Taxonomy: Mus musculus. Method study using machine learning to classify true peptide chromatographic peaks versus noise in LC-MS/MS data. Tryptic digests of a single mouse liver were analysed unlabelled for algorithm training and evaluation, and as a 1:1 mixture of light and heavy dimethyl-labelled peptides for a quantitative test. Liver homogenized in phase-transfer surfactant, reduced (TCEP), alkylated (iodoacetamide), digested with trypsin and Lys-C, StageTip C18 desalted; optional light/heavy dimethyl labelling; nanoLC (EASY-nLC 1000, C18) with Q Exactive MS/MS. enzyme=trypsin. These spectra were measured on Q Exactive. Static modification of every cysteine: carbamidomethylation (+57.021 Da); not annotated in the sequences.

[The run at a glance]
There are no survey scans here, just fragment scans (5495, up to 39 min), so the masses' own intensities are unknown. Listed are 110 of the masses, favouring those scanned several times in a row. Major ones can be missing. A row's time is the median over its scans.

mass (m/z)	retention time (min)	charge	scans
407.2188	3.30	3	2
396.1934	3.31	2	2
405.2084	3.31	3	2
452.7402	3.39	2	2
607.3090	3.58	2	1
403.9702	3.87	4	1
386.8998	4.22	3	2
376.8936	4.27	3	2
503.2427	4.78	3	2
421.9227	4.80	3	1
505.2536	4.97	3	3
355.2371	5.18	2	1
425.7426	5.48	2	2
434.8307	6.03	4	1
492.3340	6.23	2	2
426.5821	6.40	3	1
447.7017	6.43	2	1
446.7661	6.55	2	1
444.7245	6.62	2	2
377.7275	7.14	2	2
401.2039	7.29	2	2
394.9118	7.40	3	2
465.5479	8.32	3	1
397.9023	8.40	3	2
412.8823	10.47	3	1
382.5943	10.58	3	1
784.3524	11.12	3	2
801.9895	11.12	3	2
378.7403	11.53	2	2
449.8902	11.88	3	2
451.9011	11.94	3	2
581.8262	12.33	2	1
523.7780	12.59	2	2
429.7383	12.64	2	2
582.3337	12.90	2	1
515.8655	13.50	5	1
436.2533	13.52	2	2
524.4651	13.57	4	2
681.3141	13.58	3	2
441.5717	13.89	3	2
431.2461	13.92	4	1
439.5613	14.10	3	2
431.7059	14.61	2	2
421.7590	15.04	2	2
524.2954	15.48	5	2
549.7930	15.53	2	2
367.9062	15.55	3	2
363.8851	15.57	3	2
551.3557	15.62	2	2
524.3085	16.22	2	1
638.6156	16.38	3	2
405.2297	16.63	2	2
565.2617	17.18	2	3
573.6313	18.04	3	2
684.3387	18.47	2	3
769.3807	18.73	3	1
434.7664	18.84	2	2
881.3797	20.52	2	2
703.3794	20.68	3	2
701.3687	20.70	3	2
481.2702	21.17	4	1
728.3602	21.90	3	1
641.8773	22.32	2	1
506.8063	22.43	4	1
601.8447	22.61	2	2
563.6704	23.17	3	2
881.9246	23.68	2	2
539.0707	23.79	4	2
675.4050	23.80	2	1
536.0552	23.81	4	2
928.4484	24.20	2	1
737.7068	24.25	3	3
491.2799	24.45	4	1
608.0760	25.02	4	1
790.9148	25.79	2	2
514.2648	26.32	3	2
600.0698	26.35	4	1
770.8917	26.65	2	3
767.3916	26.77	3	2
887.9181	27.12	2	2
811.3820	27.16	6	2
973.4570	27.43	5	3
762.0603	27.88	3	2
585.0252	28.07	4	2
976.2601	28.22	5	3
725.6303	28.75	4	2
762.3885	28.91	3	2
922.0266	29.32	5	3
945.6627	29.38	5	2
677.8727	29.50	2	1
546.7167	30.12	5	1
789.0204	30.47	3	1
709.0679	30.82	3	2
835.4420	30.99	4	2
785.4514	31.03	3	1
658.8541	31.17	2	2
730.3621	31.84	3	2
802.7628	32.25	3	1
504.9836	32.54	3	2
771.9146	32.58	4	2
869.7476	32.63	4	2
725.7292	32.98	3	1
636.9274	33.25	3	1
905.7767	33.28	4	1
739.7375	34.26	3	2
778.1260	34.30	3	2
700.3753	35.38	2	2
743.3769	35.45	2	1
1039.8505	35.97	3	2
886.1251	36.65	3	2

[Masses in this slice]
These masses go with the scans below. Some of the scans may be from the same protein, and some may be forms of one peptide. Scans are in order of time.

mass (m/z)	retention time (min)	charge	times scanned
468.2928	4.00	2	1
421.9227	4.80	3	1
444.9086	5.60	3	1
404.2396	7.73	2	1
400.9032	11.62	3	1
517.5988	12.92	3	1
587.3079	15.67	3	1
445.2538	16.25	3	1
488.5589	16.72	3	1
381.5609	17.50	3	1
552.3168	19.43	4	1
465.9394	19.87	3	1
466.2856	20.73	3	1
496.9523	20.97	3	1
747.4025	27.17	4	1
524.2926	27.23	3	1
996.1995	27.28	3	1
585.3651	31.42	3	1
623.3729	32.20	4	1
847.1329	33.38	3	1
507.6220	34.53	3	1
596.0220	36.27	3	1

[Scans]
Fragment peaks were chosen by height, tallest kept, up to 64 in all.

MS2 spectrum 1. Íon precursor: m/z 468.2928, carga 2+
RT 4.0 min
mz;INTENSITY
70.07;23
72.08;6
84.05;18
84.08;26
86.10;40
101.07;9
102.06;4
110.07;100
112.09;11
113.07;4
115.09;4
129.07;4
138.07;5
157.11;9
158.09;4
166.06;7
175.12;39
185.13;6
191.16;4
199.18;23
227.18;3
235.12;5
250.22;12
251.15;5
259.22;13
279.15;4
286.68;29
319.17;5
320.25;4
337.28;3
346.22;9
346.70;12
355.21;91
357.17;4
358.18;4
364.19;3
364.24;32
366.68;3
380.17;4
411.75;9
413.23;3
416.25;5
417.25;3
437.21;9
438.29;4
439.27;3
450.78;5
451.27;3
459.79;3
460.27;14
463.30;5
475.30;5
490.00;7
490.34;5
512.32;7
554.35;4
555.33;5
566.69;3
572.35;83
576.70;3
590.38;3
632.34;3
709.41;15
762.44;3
Proposed sequence: LIHPK(+28.03)SGR (confidence 0.90)
Fragment assignments:
175.12	y(1)
319.17	y(3)
475.30	y(4)
572.35	y(5)
286.68	y(5)(2+)
709.41	y(6)
355.21	y(6)(2+)
411.75	y(7)(2+)
227.18	b(2)
364.24	b(3)
157.11	y(1)-H2O
158.09	y(1)-NH3
554.35	y(5)-H2O
555.33	y(5)-NH3
346.22	b(3)-H2O
199.18	a(2)
459.79	parent-NH3(2+)
235.12	int HP
251.15	int IH
70.07	immonium P
86.10	immonium L/I
110.07	immonium H
112.09	immonium R-NH3

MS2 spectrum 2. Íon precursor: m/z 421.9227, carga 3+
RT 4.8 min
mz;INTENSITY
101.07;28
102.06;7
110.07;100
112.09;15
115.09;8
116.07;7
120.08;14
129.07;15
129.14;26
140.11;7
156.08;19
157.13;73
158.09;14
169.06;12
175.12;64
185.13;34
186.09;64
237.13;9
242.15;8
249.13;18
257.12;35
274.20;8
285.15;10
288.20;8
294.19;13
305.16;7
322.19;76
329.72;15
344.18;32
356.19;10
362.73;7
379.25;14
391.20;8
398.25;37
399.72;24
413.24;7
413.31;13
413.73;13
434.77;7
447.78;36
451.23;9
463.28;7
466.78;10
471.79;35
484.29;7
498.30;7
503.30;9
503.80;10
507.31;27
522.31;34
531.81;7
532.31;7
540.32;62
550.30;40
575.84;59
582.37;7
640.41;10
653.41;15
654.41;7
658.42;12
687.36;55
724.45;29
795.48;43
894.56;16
Proposed sequence: IAGQVAAANK(+28.03)K(+28.03)H (confidence 0.85)
Fragment assignments:
156.08	y(1)
582.37	y(4)
653.41	y(5)
724.45	y(6)
362.73	y(6)(2+)
795.48	y(7)
398.25	y(7)(2+)
894.56	y(8)
447.78	y(8)(2+)
575.84	y(11)(2+)
185.13	b(2)
242.15	b(3)
540.32	b(6)
294.19	y(2)-H2O
503.30	y(9)-NH3(2+)
531.81	y(10)-NH3(2+)
522.31	b(6)-H2O
157.13	a(2)
129.07	int AG
158.09	int GQ-CO
186.09	int GQ
257.12	int AGQ
285.15	int GQV
356.19	int AGQV
101.07	immonium Q
110.07	immonium H
503.80	y(9)-NH3(2+) M+1
532.31	y(10)-NH3(2+) M+1

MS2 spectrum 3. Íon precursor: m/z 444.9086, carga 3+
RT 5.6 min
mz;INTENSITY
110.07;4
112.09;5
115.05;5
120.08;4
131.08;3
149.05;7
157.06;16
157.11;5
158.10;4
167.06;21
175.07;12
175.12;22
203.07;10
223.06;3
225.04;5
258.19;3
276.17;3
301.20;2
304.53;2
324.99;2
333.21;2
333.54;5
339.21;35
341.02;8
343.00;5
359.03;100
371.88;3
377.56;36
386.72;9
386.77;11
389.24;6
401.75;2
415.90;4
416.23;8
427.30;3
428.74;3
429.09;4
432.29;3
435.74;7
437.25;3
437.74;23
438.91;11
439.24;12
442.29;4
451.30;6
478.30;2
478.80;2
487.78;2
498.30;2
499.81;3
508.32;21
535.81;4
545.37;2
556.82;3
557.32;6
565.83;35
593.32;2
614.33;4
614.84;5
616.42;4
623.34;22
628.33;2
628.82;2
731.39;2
Proposed sequence: SDDNEK(+28.03)ALK(+28.03)TR (confidence 0.90)
Fragment assignments:
175.12	y(1)
276.17	y(2)
432.29	y(3)
545.37	y(4)
616.42	y(5)
386.77	y(6)(2+)
451.30	y(7)(2+)
508.32	y(8)(2+)
339.21	y(8)(3+)
565.83	y(9)(2+)
377.56	y(9)(3+)
623.34	y(10)(2+)
415.90	y(10)(3+)
203.07	b(2)
158.10	y(1)-NH3
442.29	y(7)-H2O(2+)
499.81	y(8)-NH3(2+)
557.32	y(9)-NH3(2+)
614.33	y(10)-H2O(2+)
614.84	y(10)-NH3(2+)
175.07	a(2)
438.91	parent-H2O(3+)
439.24	parent-NH3(3+)

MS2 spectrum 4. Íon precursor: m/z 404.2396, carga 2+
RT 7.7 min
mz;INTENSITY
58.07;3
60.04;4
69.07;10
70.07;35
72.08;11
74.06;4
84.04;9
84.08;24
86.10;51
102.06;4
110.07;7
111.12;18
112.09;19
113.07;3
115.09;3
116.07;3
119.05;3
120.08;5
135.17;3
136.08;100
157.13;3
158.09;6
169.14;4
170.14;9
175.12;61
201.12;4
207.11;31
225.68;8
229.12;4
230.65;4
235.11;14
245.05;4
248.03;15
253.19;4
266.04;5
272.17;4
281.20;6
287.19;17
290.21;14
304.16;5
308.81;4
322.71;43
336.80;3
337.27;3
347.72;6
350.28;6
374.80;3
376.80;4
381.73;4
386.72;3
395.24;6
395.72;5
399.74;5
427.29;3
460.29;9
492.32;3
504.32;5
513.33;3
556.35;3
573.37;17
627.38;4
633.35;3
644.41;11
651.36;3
Proposed sequence: unidentified

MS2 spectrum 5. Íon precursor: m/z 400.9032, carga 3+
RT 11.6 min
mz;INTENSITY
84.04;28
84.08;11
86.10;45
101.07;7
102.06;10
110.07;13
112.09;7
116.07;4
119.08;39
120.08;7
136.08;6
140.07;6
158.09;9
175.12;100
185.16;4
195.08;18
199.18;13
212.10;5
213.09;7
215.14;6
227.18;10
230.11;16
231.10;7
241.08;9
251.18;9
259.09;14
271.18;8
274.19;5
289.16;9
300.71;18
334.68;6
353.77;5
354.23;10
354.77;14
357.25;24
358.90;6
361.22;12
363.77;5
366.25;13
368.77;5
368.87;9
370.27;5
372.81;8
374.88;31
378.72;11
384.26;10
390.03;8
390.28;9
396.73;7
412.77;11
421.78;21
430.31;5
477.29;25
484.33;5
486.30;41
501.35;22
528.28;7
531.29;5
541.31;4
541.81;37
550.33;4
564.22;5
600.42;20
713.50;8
Proposed sequence: TQEEIVAK(+28.03)VR (confidence 0.90)
Fragment assignments:
175.12	y(1)
274.19	y(2)
430.31	y(3)
501.35	y(4)
251.18	y(4)(2+)
600.42	y(5)
300.71	y(5)(2+)
713.50	y(6)
357.25	y(6)(2+)
421.78	y(7)(2+)
486.30	y(8)(2+)
550.33	y(9)(2+)
230.11	b(2)
158.09	y(1)-NH3
484.33	y(4)-NH3
412.77	y(7)-H2O(2+)
477.29	y(8)-H2O(2+)
541.81	y(9)-NH3(2+)
212.10	b(2)-H2O
213.09	b(2)-NH3
231.10	int EE-CO
241.08	int EE-H2O
259.09	int EE
84.04	immonium E-H2O
86.10	immonium L/I
101.07	immonium Q
102.06	immonium E
112.09	immonium R-NH3

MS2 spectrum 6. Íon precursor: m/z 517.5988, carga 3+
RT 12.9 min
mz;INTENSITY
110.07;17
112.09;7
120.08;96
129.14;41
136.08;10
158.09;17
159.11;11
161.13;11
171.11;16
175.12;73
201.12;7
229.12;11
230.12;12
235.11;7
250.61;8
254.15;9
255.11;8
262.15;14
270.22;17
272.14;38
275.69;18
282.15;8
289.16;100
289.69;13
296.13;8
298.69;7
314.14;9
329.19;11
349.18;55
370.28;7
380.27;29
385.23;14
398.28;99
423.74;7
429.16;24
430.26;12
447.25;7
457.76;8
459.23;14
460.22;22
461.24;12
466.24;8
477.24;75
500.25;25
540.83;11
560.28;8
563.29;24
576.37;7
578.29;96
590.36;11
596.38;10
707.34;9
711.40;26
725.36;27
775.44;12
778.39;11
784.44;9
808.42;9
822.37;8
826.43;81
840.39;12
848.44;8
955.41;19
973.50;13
Proposed sequence: K(+28.03)LQPTDDFTQSSR (confidence 0.90)
Fragment assignments:
175.12	y(1)
262.15	y(2)
349.18	y(3)
477.24	y(4)
578.29	y(5)
725.36	y(6)
840.39	y(7)
955.41	y(8)
270.22	b(2)
398.28	b(3)
596.38	b(5)
298.69	b(5)(2+)
711.40	b(6)
826.43	b(7)
973.50	b(8)
158.09	y(1)-NH3
459.23	y(4)-H2O
460.22	y(4)-NH3
560.28	y(5)-H2O
707.34	y(6)-H2O
822.37	y(7)-H2O
380.27	b(3)-H2O
808.42	b(7)-H2O
129.14	a(1)
370.28	a(3)
230.12	int TQ
296.13	int PTD-H2O
314.14	int PTD
429.16	int PTDD
112.09	immonium R-NH3
120.08	immonium F

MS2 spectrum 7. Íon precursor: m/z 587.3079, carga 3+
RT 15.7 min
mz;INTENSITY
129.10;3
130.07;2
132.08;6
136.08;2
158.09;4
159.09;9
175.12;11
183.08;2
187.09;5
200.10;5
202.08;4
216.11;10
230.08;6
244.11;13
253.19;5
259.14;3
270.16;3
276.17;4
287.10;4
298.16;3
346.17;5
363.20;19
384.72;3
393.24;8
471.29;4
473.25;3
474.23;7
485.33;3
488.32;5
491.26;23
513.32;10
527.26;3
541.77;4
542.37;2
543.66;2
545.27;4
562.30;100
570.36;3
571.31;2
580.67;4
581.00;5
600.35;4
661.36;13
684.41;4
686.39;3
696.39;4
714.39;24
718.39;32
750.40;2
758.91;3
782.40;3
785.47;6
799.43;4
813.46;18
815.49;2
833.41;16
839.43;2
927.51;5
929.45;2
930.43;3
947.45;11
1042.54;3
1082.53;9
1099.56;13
Proposed sequence: GWLK(+28.03)SNVNDGVAQSTR (confidence 0.85)
Fragment assignments:
175.12	y(1)
276.17	y(2)
363.20	y(3)
491.26	y(4)
562.30	y(5)
661.36	y(6)
718.39	y(7)
833.41	y(8)
947.45	y(9)
474.23	y(9)(2+)
758.91	y(14)(2+)
244.11	b(2)
513.32	b(4)
600.35	b(5)
714.39	b(6)
813.46	b(7)
927.51	b(8)
1042.54	b(9)
1099.56	b(10)
158.09	y(1)-NH3
259.14	y(2)-NH3
346.17	y(3)-NH3
473.25	y(4)-H2O
545.27	y(5)-NH3
929.45	y(9)-H2O
930.43	y(9)-NH3
750.40	y(14)-NH3(2+)
696.39	b(6)-H2O
1082.53	b(10)-NH3
541.77	b(10)-NH3(2+)
216.11	a(2)
485.33	a(4)
785.47	a(7)
200.10	int AQ
202.08	int SN
230.08	int ND
287.10	int NDG
471.29	int LK(+28.03)SN
159.09	immonium W

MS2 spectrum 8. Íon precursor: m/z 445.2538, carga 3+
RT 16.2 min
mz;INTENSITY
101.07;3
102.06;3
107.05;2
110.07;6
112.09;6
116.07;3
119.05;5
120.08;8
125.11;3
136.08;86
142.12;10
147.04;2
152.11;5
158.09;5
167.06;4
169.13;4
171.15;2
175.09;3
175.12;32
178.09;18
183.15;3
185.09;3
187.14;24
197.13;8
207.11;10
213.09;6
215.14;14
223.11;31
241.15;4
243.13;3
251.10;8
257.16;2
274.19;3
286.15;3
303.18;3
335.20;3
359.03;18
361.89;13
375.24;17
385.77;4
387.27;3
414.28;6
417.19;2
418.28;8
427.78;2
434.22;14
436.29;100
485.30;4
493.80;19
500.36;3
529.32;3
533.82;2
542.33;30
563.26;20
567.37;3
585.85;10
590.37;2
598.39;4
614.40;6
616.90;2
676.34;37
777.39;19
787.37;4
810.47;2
Proposed sequence: YSPDTK(+28.03)NLLVR (confidence 0.90)
Fragment assignments:
175.12	y(1)
274.19	y(2)
387.27	y(3)
500.36	y(4)
614.40	y(5)
385.77	y(6)(2+)
436.29	y(7)(2+)
493.80	y(8)(2+)
542.33	y(9)(2+)
361.89	y(9)(3+)
585.85	y(10)(2+)
251.10	b(2)
158.09	y(1)-NH3
257.16	y(2)-NH3
427.78	y(7)-NH3(2+)
533.82	y(9)-NH3(2+)
223.11	a(2)
185.09	int SP
213.09	int PD
112.09	immonium R-NH3
136.08	immonium Y

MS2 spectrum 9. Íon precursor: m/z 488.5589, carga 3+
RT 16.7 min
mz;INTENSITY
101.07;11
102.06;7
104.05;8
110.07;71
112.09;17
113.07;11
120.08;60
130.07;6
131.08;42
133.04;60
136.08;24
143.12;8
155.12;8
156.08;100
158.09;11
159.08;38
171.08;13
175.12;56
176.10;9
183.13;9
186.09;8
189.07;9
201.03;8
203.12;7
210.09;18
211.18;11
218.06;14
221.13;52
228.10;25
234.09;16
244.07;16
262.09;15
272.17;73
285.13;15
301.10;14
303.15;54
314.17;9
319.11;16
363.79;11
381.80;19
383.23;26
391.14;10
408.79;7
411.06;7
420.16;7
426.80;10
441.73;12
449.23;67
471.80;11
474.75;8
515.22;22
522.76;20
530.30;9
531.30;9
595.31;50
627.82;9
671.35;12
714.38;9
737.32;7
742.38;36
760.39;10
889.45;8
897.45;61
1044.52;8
Proposed sequence: TGCTFPEK(+28.03)PDFH (confidence 0.90)
Fragment assignments:
156.08	y(1)
303.15	y(2)
515.22	y(4)
671.35	y(5)
897.45	y(7)
449.23	y(7)(2+)
1044.52	y(8)
522.76	y(8)(2+)
159.08	b(2)
319.11	b(3)
420.16	b(4)
285.13	y(2)-H2O
301.10	b(3)-H2O
131.08	a(2)
218.06	int GC
234.09	int CT-CO
244.07	int CT-H2O
262.09	int CT
383.23	int PEK(+28.03)
530.30	int FPEK(+28.03)
595.31	int PEK(+28.03)PD
742.38	int PEK(+28.03)PDF
102.06	immonium E
110.07	immonium H
120.08	immonium F
133.04	immonium C(cam)

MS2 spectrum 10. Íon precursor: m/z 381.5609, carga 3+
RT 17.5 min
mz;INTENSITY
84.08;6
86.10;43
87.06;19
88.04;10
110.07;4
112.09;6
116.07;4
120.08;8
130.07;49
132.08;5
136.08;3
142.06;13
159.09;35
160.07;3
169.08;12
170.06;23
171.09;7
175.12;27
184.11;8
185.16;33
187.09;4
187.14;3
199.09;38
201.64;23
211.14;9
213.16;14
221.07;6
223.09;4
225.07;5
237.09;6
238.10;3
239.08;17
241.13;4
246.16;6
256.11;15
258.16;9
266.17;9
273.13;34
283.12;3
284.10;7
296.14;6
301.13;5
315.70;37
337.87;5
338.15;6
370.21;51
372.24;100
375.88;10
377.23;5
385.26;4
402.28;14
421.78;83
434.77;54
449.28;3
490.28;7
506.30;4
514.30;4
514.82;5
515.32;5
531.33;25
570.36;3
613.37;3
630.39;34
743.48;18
Proposed sequence: NWVLVEK(+28.03)AR (confidence 0.90)
Fragment assignments:
175.12	y(1)
246.16	y(2)
402.28	y(3)
201.64	y(3)(2+)
531.33	y(4)
266.17	y(4)(2+)
630.39	y(5)
315.70	y(5)(2+)
743.48	y(6)
372.24	y(6)(2+)
421.78	y(7)(2+)
514.82	y(8)(2+)
301.13	b(2)
385.26	y(3)-NH3
514.30	y(4)-NH3
613.37	y(5)-NH3
506.30	y(8)-NH3(2+)
283.12	b(2)-H2O
284.10	b(2)-NH3
87.06	a(1)
273.13	a(2)
375.88	parent-NH3(3+)
185.16	int VL-CO
213.16	int VL
86.10	immonium L/I
112.09	immonium R-NH3
159.09	immonium W
515.32	y(8)(2+) M+1

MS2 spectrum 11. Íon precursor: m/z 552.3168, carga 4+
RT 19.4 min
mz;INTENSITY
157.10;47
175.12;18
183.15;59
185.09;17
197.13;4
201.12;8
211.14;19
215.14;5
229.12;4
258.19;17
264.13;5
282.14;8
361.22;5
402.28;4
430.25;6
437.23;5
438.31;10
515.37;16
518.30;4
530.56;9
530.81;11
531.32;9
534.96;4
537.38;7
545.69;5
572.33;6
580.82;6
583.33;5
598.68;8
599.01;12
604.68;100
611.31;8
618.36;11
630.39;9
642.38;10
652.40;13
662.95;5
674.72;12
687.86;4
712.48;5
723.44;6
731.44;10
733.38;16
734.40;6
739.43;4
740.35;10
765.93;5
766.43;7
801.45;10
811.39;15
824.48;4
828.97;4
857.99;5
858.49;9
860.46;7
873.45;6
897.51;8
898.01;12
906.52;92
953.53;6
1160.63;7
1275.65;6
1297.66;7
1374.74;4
Proposed sequence: SPPIPLAK(+28.03)VDATEQTDLAK(+28.03)R (confidence 0.90)
Fragment assignments:
175.12	y(1)
402.28	y(3)
515.37	y(4)
258.19	y(4)(2+)
630.39	y(5)
731.44	y(6)
430.25	y(7)(2+)
1160.63	y(10)
580.82	y(10)(2+)
1275.65	y(11)
1374.74	y(12)
687.86	y(12)(2+)
765.93	y(13)(2+)
801.45	y(14)(2+)
857.99	y(15)(2+)
572.33	y(15)(3+)
906.52	y(16)(2+)
604.68	y(16)(3+)
642.38	y(17)(3+)
674.72	y(18)(3+)
530.56	y(19)(4+)
185.09	b(2)
282.14	b(3)
897.51	y(16)-H2O(2+)
898.01	y(16)-NH3(2+)
264.13	b(3)-H2O
157.10	a(2)
183.15	int PI-CO
201.12	int DL-CO
211.14	int PI
229.12	int DL
438.31	int PLAK(+28.03)
537.38	int PLAK(+28.03)V
652.40	int PLAK(+28.03)VD
530.81	y(19)(4+) M+1
766.43	y(13)(2+) M+1
858.49	y(15)(2+) M+1

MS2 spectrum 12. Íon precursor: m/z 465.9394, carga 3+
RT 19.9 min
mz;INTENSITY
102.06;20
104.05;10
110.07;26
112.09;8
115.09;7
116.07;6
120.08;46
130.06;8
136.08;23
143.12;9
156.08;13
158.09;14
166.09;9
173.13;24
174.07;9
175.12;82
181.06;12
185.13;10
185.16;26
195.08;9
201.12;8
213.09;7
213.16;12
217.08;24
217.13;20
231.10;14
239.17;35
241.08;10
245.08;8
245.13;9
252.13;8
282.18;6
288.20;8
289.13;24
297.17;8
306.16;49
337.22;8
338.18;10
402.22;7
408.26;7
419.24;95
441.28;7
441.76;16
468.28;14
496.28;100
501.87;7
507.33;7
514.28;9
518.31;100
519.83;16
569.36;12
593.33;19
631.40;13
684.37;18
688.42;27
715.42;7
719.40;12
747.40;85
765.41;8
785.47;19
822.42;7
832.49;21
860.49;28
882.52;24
Proposed sequence: EEVK(+28.03)PPGIVIMR (confidence 0.90)
Fragment assignments:
175.12	y(1)
306.16	y(2)
419.24	y(3)
518.31	y(4)
631.40	y(5)
688.42	y(6)
785.47	y(7)
882.52	y(8)
441.76	y(8)(2+)
519.83	y(9)(2+)
569.36	y(10)(2+)
514.28	b(4)
765.41	b(7)
158.09	y(1)-NH3
289.13	y(2)-NH3
402.22	y(3)-NH3
241.08	b(2)-H2O
496.28	b(4)-H2O
593.33	b(5)-H2O
297.17	b(5)-H2O(2+)
747.40	b(7)-H2O
860.49	b(8)-H2O
102.06	a(1)
231.10	a(2)
185.16	int IV-CO
213.16	int IV
245.13	int IM
252.13	int PPG
408.26	int K(+28.03)PPG
104.05	immonium M
112.09	immonium R-NH3

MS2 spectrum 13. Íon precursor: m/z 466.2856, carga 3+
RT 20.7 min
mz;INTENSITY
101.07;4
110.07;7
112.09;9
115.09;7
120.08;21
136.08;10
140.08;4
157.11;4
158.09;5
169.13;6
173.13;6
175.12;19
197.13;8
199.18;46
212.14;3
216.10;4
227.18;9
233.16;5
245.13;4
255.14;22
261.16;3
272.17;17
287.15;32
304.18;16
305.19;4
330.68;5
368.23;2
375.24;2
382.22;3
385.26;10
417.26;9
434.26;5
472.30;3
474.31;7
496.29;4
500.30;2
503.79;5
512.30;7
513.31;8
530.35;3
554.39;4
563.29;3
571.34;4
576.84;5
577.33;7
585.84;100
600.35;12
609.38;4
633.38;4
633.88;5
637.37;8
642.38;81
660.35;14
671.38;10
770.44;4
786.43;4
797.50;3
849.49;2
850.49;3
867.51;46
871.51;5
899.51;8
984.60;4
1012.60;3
Proposed sequence: ILFRPVASQLPR (confidence 0.99)
Fragment assignments:
175.12	y(1)
272.17	y(2)
385.26	y(3)
513.31	y(4)
600.35	y(5)
671.38	y(6)
867.51	y(8)
434.26	y(8)(2+)
512.30	y(9)(2+)
585.84	y(10)(2+)
642.38	y(11)(2+)
227.18	b(2)
530.35	b(4)
797.50	b(7)
1012.60	b(9)
157.11	y(1)-H2O
158.09	y(1)-NH3
255.14	y(2)-NH3
368.23	y(3)-NH3
496.29	y(4)-NH3
849.49	y(8)-H2O
850.49	y(8)-NH3
503.79	y(9)-NH3(2+)
576.84	y(10)-H2O(2+)
577.33	y(10)-NH3(2+)
633.38	y(11)-H2O(2+)
633.88	y(11)-NH3(2+)
199.18	a(2)
984.60	a(9)
169.13	int PV-CO
197.13	int PV
216.10	int SQ
233.16	int LF-CO
261.16	int LF
304.18	int FR
417.26	int LFR
500.30	int FRPV
101.07	immonium Q
112.09	immonium R-NH3
120.08	immonium F

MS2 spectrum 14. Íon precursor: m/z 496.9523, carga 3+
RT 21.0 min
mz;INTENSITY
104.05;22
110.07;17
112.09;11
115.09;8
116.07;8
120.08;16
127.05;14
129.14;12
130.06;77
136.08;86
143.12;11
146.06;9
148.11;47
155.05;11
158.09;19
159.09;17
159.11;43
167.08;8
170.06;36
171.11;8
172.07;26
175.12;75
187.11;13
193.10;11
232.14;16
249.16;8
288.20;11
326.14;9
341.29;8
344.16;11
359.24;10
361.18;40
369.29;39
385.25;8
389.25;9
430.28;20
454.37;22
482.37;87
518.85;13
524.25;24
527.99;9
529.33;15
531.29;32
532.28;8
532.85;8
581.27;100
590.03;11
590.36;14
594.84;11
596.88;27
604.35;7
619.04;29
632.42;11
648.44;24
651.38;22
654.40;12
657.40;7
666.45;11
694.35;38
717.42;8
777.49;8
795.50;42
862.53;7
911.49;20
Proposed sequence: K(+28.03)LVIPSELGYGER (confidence 0.85)
Fragment assignments:
175.12	y(1)
361.18	y(3)
524.25	y(4)
581.27	y(5)
694.35	y(6)
369.29	b(3)
482.37	b(4)
666.45	b(6)
795.50	b(7)
158.09	y(1)-NH3
344.16	y(3)-NH3
648.44	b(6)-H2O
777.49	b(7)-H2O
389.25	b(7)-H2O(2+)
129.14	a(1)
341.29	a(3)
454.37	a(4)
143.12	int LG-CO
171.11	int LG
112.09	immonium R-NH3
136.08	immonium Y

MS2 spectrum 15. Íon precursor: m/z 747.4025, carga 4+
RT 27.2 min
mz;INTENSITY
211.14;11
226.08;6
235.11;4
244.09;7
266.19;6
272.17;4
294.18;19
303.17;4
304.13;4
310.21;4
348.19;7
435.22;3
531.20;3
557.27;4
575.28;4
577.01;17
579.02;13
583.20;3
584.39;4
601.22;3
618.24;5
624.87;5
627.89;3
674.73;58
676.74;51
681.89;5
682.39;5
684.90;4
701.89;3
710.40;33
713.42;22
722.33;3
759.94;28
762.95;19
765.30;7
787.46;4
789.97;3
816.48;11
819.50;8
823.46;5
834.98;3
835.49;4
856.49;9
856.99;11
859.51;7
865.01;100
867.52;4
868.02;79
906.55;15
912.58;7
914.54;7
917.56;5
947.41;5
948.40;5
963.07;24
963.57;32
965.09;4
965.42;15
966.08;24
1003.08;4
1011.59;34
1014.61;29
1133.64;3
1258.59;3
Proposed sequence: SLFSSAENEPPVPLVGNWRPPQPVK(+28.03)GR (confidence 0.85)
Fragment assignments:
584.39	y(5)
906.55	y(8)
624.87	y(10)(2+)
681.89	y(11)(2+)
710.40	y(12)(2+)
759.94	y(13)(2+)
816.48	y(14)(2+)
865.01	y(15)(2+)
577.01	y(15)(3+)
914.54	y(16)(2+)
963.07	y(17)(2+)
1011.59	y(18)(2+)
674.73	y(18)(3+)
348.19	b(3)
435.22	b(4)
722.33	b(7)
965.42	b(9)
1258.59	b(12)
701.89	y(12)-NH3(2+)
856.49	y(15)-NH3(2+)
1003.08	y(18)-NH3(2+)
575.28	b(6)-H2O
947.41	b(9)-H2O
948.40	b(9)-NH3
211.14	int PL
226.08	int EN-H2O
235.11	int FS
244.09	int EN
294.18	int PPV
310.21	int VPL
682.39	y(11)(2+) M+1
856.99	y(15)-NH3(2+) M+1
963.57	y(17)(2+) M+1

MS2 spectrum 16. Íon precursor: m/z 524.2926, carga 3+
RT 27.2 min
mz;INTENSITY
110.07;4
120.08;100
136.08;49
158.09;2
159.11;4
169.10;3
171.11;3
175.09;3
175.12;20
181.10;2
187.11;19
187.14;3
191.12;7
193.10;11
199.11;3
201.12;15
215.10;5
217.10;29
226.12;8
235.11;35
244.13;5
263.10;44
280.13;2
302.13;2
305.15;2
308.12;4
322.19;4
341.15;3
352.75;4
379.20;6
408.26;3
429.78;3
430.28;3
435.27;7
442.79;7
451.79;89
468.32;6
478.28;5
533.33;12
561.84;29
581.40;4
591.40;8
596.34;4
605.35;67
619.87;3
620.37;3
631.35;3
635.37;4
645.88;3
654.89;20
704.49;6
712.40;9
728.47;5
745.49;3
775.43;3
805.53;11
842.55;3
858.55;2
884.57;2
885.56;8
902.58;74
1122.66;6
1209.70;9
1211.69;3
Proposed sequence: FDVSGYPTLK(+28.03)IFR (confidence 0.90)
Fragment assignments:
175.12	y(1)
322.19	y(2)
435.27	y(3)
591.40	y(4)
704.49	y(5)
352.75	y(5)(2+)
805.53	y(6)
902.58	y(7)
451.79	y(7)(2+)
533.33	y(8)(2+)
1122.66	y(9)
561.84	y(9)(2+)
1209.70	y(10)
605.35	y(10)(2+)
654.89	y(11)(2+)
712.40	y(12)(2+)
263.10	b(2)
158.09	y(1)-NH3
884.57	y(7)-H2O
885.56	y(7)-NH3
442.79	y(7)-H2O(2+)
596.34	y(10)-H2O(2+)
645.88	y(11)-H2O(2+)
235.11	a(2)
159.11	int VS-CO
169.10	int VS-H2O
171.11	int PT-CO
181.10	int PT-H2O
187.11	int VS
199.11	int PT
215.10	int DV
226.12	int VSG-H2O
244.13	int VSG
302.13	int DVS
308.12	int SGY
468.32	int PTLK(+28.03)
581.40	int PTLK(+28.03)I
728.47	int PTLK(+28.03)IF
120.08	immonium F
136.08	immonium Y

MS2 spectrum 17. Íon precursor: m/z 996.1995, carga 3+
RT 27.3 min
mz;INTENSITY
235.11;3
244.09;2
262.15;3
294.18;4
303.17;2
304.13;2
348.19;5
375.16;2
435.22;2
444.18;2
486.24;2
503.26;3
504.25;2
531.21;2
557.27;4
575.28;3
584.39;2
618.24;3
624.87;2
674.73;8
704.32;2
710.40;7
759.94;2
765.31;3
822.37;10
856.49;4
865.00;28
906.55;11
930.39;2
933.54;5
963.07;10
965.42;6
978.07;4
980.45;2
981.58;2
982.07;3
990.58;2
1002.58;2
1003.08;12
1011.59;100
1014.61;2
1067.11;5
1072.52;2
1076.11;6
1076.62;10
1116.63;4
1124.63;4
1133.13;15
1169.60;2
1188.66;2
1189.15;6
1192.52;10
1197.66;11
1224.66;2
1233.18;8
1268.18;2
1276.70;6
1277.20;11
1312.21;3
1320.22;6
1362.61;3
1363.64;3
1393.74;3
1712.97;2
Same neutral mass as scan 15, in a different charge state and at about the same time. Recurring here: scan 15's y(5), y(8), y(10)(2+), y(12)(2+), y(13)(2+), y(15)(2+), y(17)(2+) and y(18)(2+).
Proposed sequence: SLFSSAENEPPVPLVGNWRPPQPVK(+28.03)GR (confidence 0.85)
Fragment assignments:
584.39	y(5)
906.55	y(8)
624.87	y(10)(2+)
710.40	y(12)(2+)
759.94	y(13)(2+)
865.00	y(15)(2+)
963.07	y(17)(2+)
1011.59	y(18)(2+)
1076.11	y(19)(2+)
1133.13	y(20)(2+)
1197.66	y(21)(2+)
1233.18	y(22)(2+)
1276.70	y(23)(2+)
1320.22	y(24)(2+)
1393.74	y(25)(2+)
348.19	b(3)
435.22	b(4)
965.42	b(9)
856.49	y(15)-NH3(2+)
1003.08	y(18)-NH3(2+)
1067.11	y(19)-H2O(2+)
1124.63	y(20)-NH3(2+)
1188.66	y(21)-H2O(2+)
1189.15	y(21)-NH3(2+)
1224.66	y(22)-NH3(2+)
1268.18	y(23)-NH3(2+)
504.25	b(5)-H2O
575.28	b(6)-H2O
704.32	b(7)-H2O
235.11	int FS
244.09	int EN
294.18	int PPV
444.18	int AENE
1076.62	y(19)(2+) M+1

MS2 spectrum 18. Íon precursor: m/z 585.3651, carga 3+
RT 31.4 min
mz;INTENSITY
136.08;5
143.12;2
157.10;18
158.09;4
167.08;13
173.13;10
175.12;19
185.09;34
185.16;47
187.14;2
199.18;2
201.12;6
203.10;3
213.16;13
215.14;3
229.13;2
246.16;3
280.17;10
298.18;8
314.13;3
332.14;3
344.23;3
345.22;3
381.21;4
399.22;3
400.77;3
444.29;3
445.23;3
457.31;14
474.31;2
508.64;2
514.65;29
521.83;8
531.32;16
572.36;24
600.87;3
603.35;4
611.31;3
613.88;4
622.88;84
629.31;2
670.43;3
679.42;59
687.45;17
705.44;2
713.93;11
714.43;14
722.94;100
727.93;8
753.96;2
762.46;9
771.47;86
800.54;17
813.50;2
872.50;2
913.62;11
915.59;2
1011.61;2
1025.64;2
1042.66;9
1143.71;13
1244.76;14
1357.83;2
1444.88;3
Proposed sequence: VLPSITTEILK(+28.03)SVVAR (confidence 0.90)
Fragment assignments:
175.12	y(1)
246.16	y(2)
345.22	y(3)
444.29	y(4)
531.32	y(5)
687.45	y(6)
344.23	y(6)(2+)
800.54	y(7)
400.77	y(7)(2+)
913.62	y(8)
457.31	y(8)(2+)
1042.66	y(9)
521.83	y(9)(2+)
1143.71	y(10)
572.36	y(10)(2+)
1244.76	y(11)
622.88	y(11)(2+)
1357.83	y(12)
679.42	y(12)(2+)
1444.88	y(13)
722.94	y(13)(2+)
771.47	y(14)(2+)
514.65	y(14)(3+)
213.16	b(2)
705.44	b(13)(2+)
158.09	y(1)-NH3
229.13	y(2)-NH3
670.43	y(6)-NH3
1025.64	y(9)-NH3
613.88	y(11)-H2O(2+)
713.93	y(13)-H2O(2+)
762.46	y(14)-H2O(2+)
185.16	a(2)
157.10	int PS-CO
167.08	int PS-H2O
173.13	int SI-CO
185.09	int PS
187.14	int IT-CO
201.12	int SI
203.10	int TT
215.14	int IT
280.17	int LPS-H2O
298.18	int LPS
314.13	int TTE-H2O
332.14	int TTE
399.22	int PSIT
445.23	int ITTE
629.31	int PSITTE
714.43	y(13)-H2O(2+) M+1

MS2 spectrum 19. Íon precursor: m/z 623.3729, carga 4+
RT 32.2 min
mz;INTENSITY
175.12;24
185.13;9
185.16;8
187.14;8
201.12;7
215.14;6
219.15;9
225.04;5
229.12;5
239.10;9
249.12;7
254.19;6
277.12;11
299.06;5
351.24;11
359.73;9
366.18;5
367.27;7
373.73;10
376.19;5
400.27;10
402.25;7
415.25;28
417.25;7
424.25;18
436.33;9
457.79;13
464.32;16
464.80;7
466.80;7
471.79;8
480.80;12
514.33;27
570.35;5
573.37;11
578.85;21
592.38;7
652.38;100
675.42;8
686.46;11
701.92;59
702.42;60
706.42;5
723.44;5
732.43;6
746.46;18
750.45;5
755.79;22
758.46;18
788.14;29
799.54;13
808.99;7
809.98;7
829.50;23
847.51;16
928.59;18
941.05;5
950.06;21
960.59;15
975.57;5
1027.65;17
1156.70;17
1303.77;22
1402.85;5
Proposed sequence: GAPPK(+28.03)IPGGATLVFEVELLK(+28.03)IER (confidence 0.80)
Fragment assignments:
175.12	y(1)
417.25	y(3)
573.37	y(4)
686.46	y(5)
799.54	y(6)
400.27	y(6)(2+)
928.59	y(7)
464.80	y(7)(2+)
1027.65	y(8)
514.33	y(8)(2+)
1156.70	y(9)
578.85	y(9)(2+)
1303.77	y(10)
652.38	y(10)(2+)
1402.85	y(11)
701.92	y(11)(2+)
758.46	y(12)(2+)
808.99	y(13)(2+)
950.06	y(17)(2+)
723.44	y(19)(3+)
755.79	y(20)(3+)
788.14	y(21)(3+)
592.38	b(6)
746.46	b(8)
373.73	b(8)(2+)
402.25	b(9)(2+)
975.57	b(11)
941.05	y(17)-H2O(2+)
187.14	int TL-CO
201.12	int EV-CO
215.14	int TL
229.12	int EV
249.12	int FE-CO
254.19	int PK(+28.03)
277.12	int FE
351.24	int PPK(+28.03)
367.27	int PK(+28.03)I
376.19	int VFE
464.32	int PPK(+28.03)I
702.42	y(11)(2+) M+1

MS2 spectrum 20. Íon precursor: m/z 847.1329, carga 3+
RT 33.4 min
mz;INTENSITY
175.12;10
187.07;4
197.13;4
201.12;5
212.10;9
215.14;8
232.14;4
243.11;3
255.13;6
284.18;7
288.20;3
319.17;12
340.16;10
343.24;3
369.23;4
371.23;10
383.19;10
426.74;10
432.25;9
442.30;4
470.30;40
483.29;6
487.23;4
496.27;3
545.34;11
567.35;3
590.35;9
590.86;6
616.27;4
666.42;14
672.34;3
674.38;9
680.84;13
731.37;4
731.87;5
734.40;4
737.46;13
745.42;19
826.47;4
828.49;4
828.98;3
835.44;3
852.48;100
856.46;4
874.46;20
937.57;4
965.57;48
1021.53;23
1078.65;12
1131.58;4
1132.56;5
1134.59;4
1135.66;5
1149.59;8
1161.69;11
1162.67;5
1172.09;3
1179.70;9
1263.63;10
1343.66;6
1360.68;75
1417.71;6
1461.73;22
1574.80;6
Proposed sequence: DK(+28.03)VVPVADIITPNQFEAELLSGR (confidence 0.85)
Fragment assignments:
175.12	y(1)
232.14	y(2)
319.17	y(3)
432.25	y(4)
545.34	y(5)
674.38	y(6)
745.42	y(7)
874.46	y(8)
1021.53	y(9)
1149.59	y(10)
1263.63	y(11)
1360.68	y(12)
680.84	y(12)(2+)
1461.73	y(13)
731.37	y(13)(2+)
1574.80	y(14)
371.23	b(3)
470.30	b(4)
567.35	b(5)
284.18	b(5)(2+)
666.42	b(6)
737.46	b(7)
369.23	b(7)(2+)
852.48	b(8)
426.74	b(8)(2+)
965.57	b(9)
483.29	b(9)(2+)
1078.65	b(10)
1179.70	b(11)
590.35	b(11)(2+)
1131.58	y(10)-H2O
1132.56	y(10)-NH3
1343.66	y(12)-NH3
672.34	y(12)-NH3(2+)
255.13	b(2)-NH3
835.44	b(8)-NH3
1161.69	b(11)-H2O
1162.67	b(11)-NH3
343.24	a(3)
442.30	a(4)
937.57	a(9)
187.07	int AD
197.13	int VP
201.12	int LS
212.10	int PN
215.14	int IT
243.11	int NQ
340.16	int PNQ
383.19	int PVAD
487.23	int PNQF
496.27	int PVADI
616.27	int PNQFE
731.87	y(13)(2+) M+1

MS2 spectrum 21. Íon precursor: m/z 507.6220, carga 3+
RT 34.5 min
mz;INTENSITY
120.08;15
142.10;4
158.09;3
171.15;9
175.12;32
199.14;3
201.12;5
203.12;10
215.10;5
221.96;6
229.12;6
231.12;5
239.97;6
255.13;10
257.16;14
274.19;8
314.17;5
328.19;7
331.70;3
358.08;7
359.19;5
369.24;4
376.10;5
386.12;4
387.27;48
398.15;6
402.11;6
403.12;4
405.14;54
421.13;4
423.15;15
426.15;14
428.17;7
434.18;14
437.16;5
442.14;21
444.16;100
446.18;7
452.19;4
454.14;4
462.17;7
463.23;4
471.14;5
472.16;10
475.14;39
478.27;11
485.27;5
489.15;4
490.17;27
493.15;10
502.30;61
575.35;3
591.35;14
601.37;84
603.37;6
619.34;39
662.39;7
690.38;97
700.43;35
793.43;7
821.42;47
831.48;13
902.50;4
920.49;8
Proposed sequence: DK(+28.03)SFLAMVVDIVR (confidence 0.85)
Fragment assignments:
175.12	y(1)
274.19	y(2)
387.27	y(3)
502.30	y(4)
601.37	y(5)
700.43	y(6)
831.48	y(7)
359.19	b(3)
619.34	b(5)
690.38	b(6)
821.42	b(7)
920.49	b(8)
158.09	y(1)-NH3
257.16	y(2)-NH3
485.27	y(4)-NH3
255.13	b(2)-NH3
591.35	a(5)
662.39	a(6)
793.43	a(7)
171.15	int VV-CO
199.14	int VV
201.12	int DI-CO
203.12	int MV-CO
215.10	int VD
229.12	int DI
231.12	int MV
314.17	int VVD
328.19	int VDI
120.08	immonium F

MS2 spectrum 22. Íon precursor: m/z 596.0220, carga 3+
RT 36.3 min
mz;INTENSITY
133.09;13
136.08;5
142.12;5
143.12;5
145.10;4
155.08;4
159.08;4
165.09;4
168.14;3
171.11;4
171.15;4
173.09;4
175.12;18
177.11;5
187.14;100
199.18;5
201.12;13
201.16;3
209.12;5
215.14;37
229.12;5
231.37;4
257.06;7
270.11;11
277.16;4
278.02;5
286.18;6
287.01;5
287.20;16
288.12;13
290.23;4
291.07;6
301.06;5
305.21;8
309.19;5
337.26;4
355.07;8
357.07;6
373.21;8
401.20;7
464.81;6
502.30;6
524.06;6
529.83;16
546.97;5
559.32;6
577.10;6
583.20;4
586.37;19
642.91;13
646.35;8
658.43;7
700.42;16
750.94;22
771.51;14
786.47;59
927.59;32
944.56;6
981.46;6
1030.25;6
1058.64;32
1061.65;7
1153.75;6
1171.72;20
Proposed sequence: TLATDILMGVLK(+28.03)EVVR (confidence 0.90)
Fragment assignments:
175.12	y(1)
502.30	y(4)
658.43	y(5)
771.51	y(6)
927.59	y(8)
1058.64	y(9)
529.83	y(9)(2+)
1171.72	y(10)
586.37	y(10)(2+)
642.91	y(11)(2+)
700.42	y(12)(2+)
750.94	y(13)(2+)
786.47	y(14)(2+)
215.14	b(2)
286.18	b(3)
187.14	a(2)
145.10	int AT-CO
155.08	int AT-H2O
173.09	int AT
201.12	int DI-CO
229.12	int DI
270.11	int ATD-H2O
288.12	int ATD
401.20	int LATD

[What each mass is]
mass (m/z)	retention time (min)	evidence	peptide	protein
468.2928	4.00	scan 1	LIHPK(+28.03)SGR	Ak2
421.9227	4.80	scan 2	IAGQVAAANK(+28.03)K(+28.03)H	Rps19
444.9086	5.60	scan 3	SDDNEK(+28.03)ALK(+28.03)TR	Ak2
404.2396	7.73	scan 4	unknown	-
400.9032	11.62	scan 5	TQEEIVAK(+28.03)VR	Pdia4
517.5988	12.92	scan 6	K(+28.03)LQPTDDFTQSSR	Pbld2
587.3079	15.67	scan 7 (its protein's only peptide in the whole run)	GWLK(+28.03)SNVNDGVAQSTR	Tpi1 (rests on one peptide)
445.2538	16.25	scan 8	YSPDTK(+28.03)NLLVR	Pbld2
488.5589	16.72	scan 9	TGCTFPEK(+28.03)PDFH	Adk
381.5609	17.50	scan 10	NWVLVEK(+28.03)AR	Adk
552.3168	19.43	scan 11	SPPIPLAK(+28.03)VDATEQTDLAK(+28.03)R	Pdia4
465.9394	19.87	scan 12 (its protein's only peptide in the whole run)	EEVK(+28.03)PPGIVIMR	Phyh (rests on one peptide)
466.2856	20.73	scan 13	ILFRPVASQLPR	Phb1
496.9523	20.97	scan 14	K(+28.03)LVIPSELGYGER	Fkbp2
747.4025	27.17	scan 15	SLFSSAENEPPVPLVGNWRPPQPVK(+28.03)GR	Ca3
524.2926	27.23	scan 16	FDVSGYPTLK(+28.03)IFR	Pdia4
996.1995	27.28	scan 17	SLFSSAENEPPVPLVGNWRPPQPVK(+28.03)GR	Ca3
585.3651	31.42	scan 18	VLPSITTEILK(+28.03)SVVAR	Phb1
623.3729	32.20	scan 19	GAPPK(+28.03)IPGGATLVFEVELLK(+28.03)IER (uncertain)	Fkbp2, if the peptide is right
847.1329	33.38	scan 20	DK(+28.03)VVPVADIITPNQFEAELLSGR	Pdxk
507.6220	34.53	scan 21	DK(+28.03)SFLAMVVDIVR	Pdxk
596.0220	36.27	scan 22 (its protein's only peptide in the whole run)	TLATDILMGVLK(+28.03)EVVR	Dhx15 (rests on one peptide)

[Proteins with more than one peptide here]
- Scans 1 and 3: 2 peptides of Adenylate kinase 2, mitochondrial (Ak2, Q9WTP6). These scans cover residues 143-150 and 176-186 of its 239 residues.
- Scans 5, 11 and 16: 3 peptides of Protein disulfide-isomerase A4 (Pdia4, P08003). These scans cover residues 149-158 and 220-252 of its 638 residues.
- Scans 6 and 8: 2 peptides of Phenazine biosynthesis-like domain-containing protein 2 (Pbld2, Q9CXN7). These scans cover residues 52-64 and 154-164 of its 288 residues.
- Scans 9 and 10: 2 peptides of Adenosine kinase (Adk, P55264). These scans cover residues 171-179 and 350-361 of its 361 residues.
- Scans 13 and 18: 2 peptides of Prohibitin 1 (Phb1, P67778). These scans cover residues 94-105 and 118-133 of its 272 residues.
- Scans 20 and 21: 2 peptides of Pyridoxal kinase (Pdxk, Q8K183). These scans cover residues 87-99 and 138-160 of its 312 residues.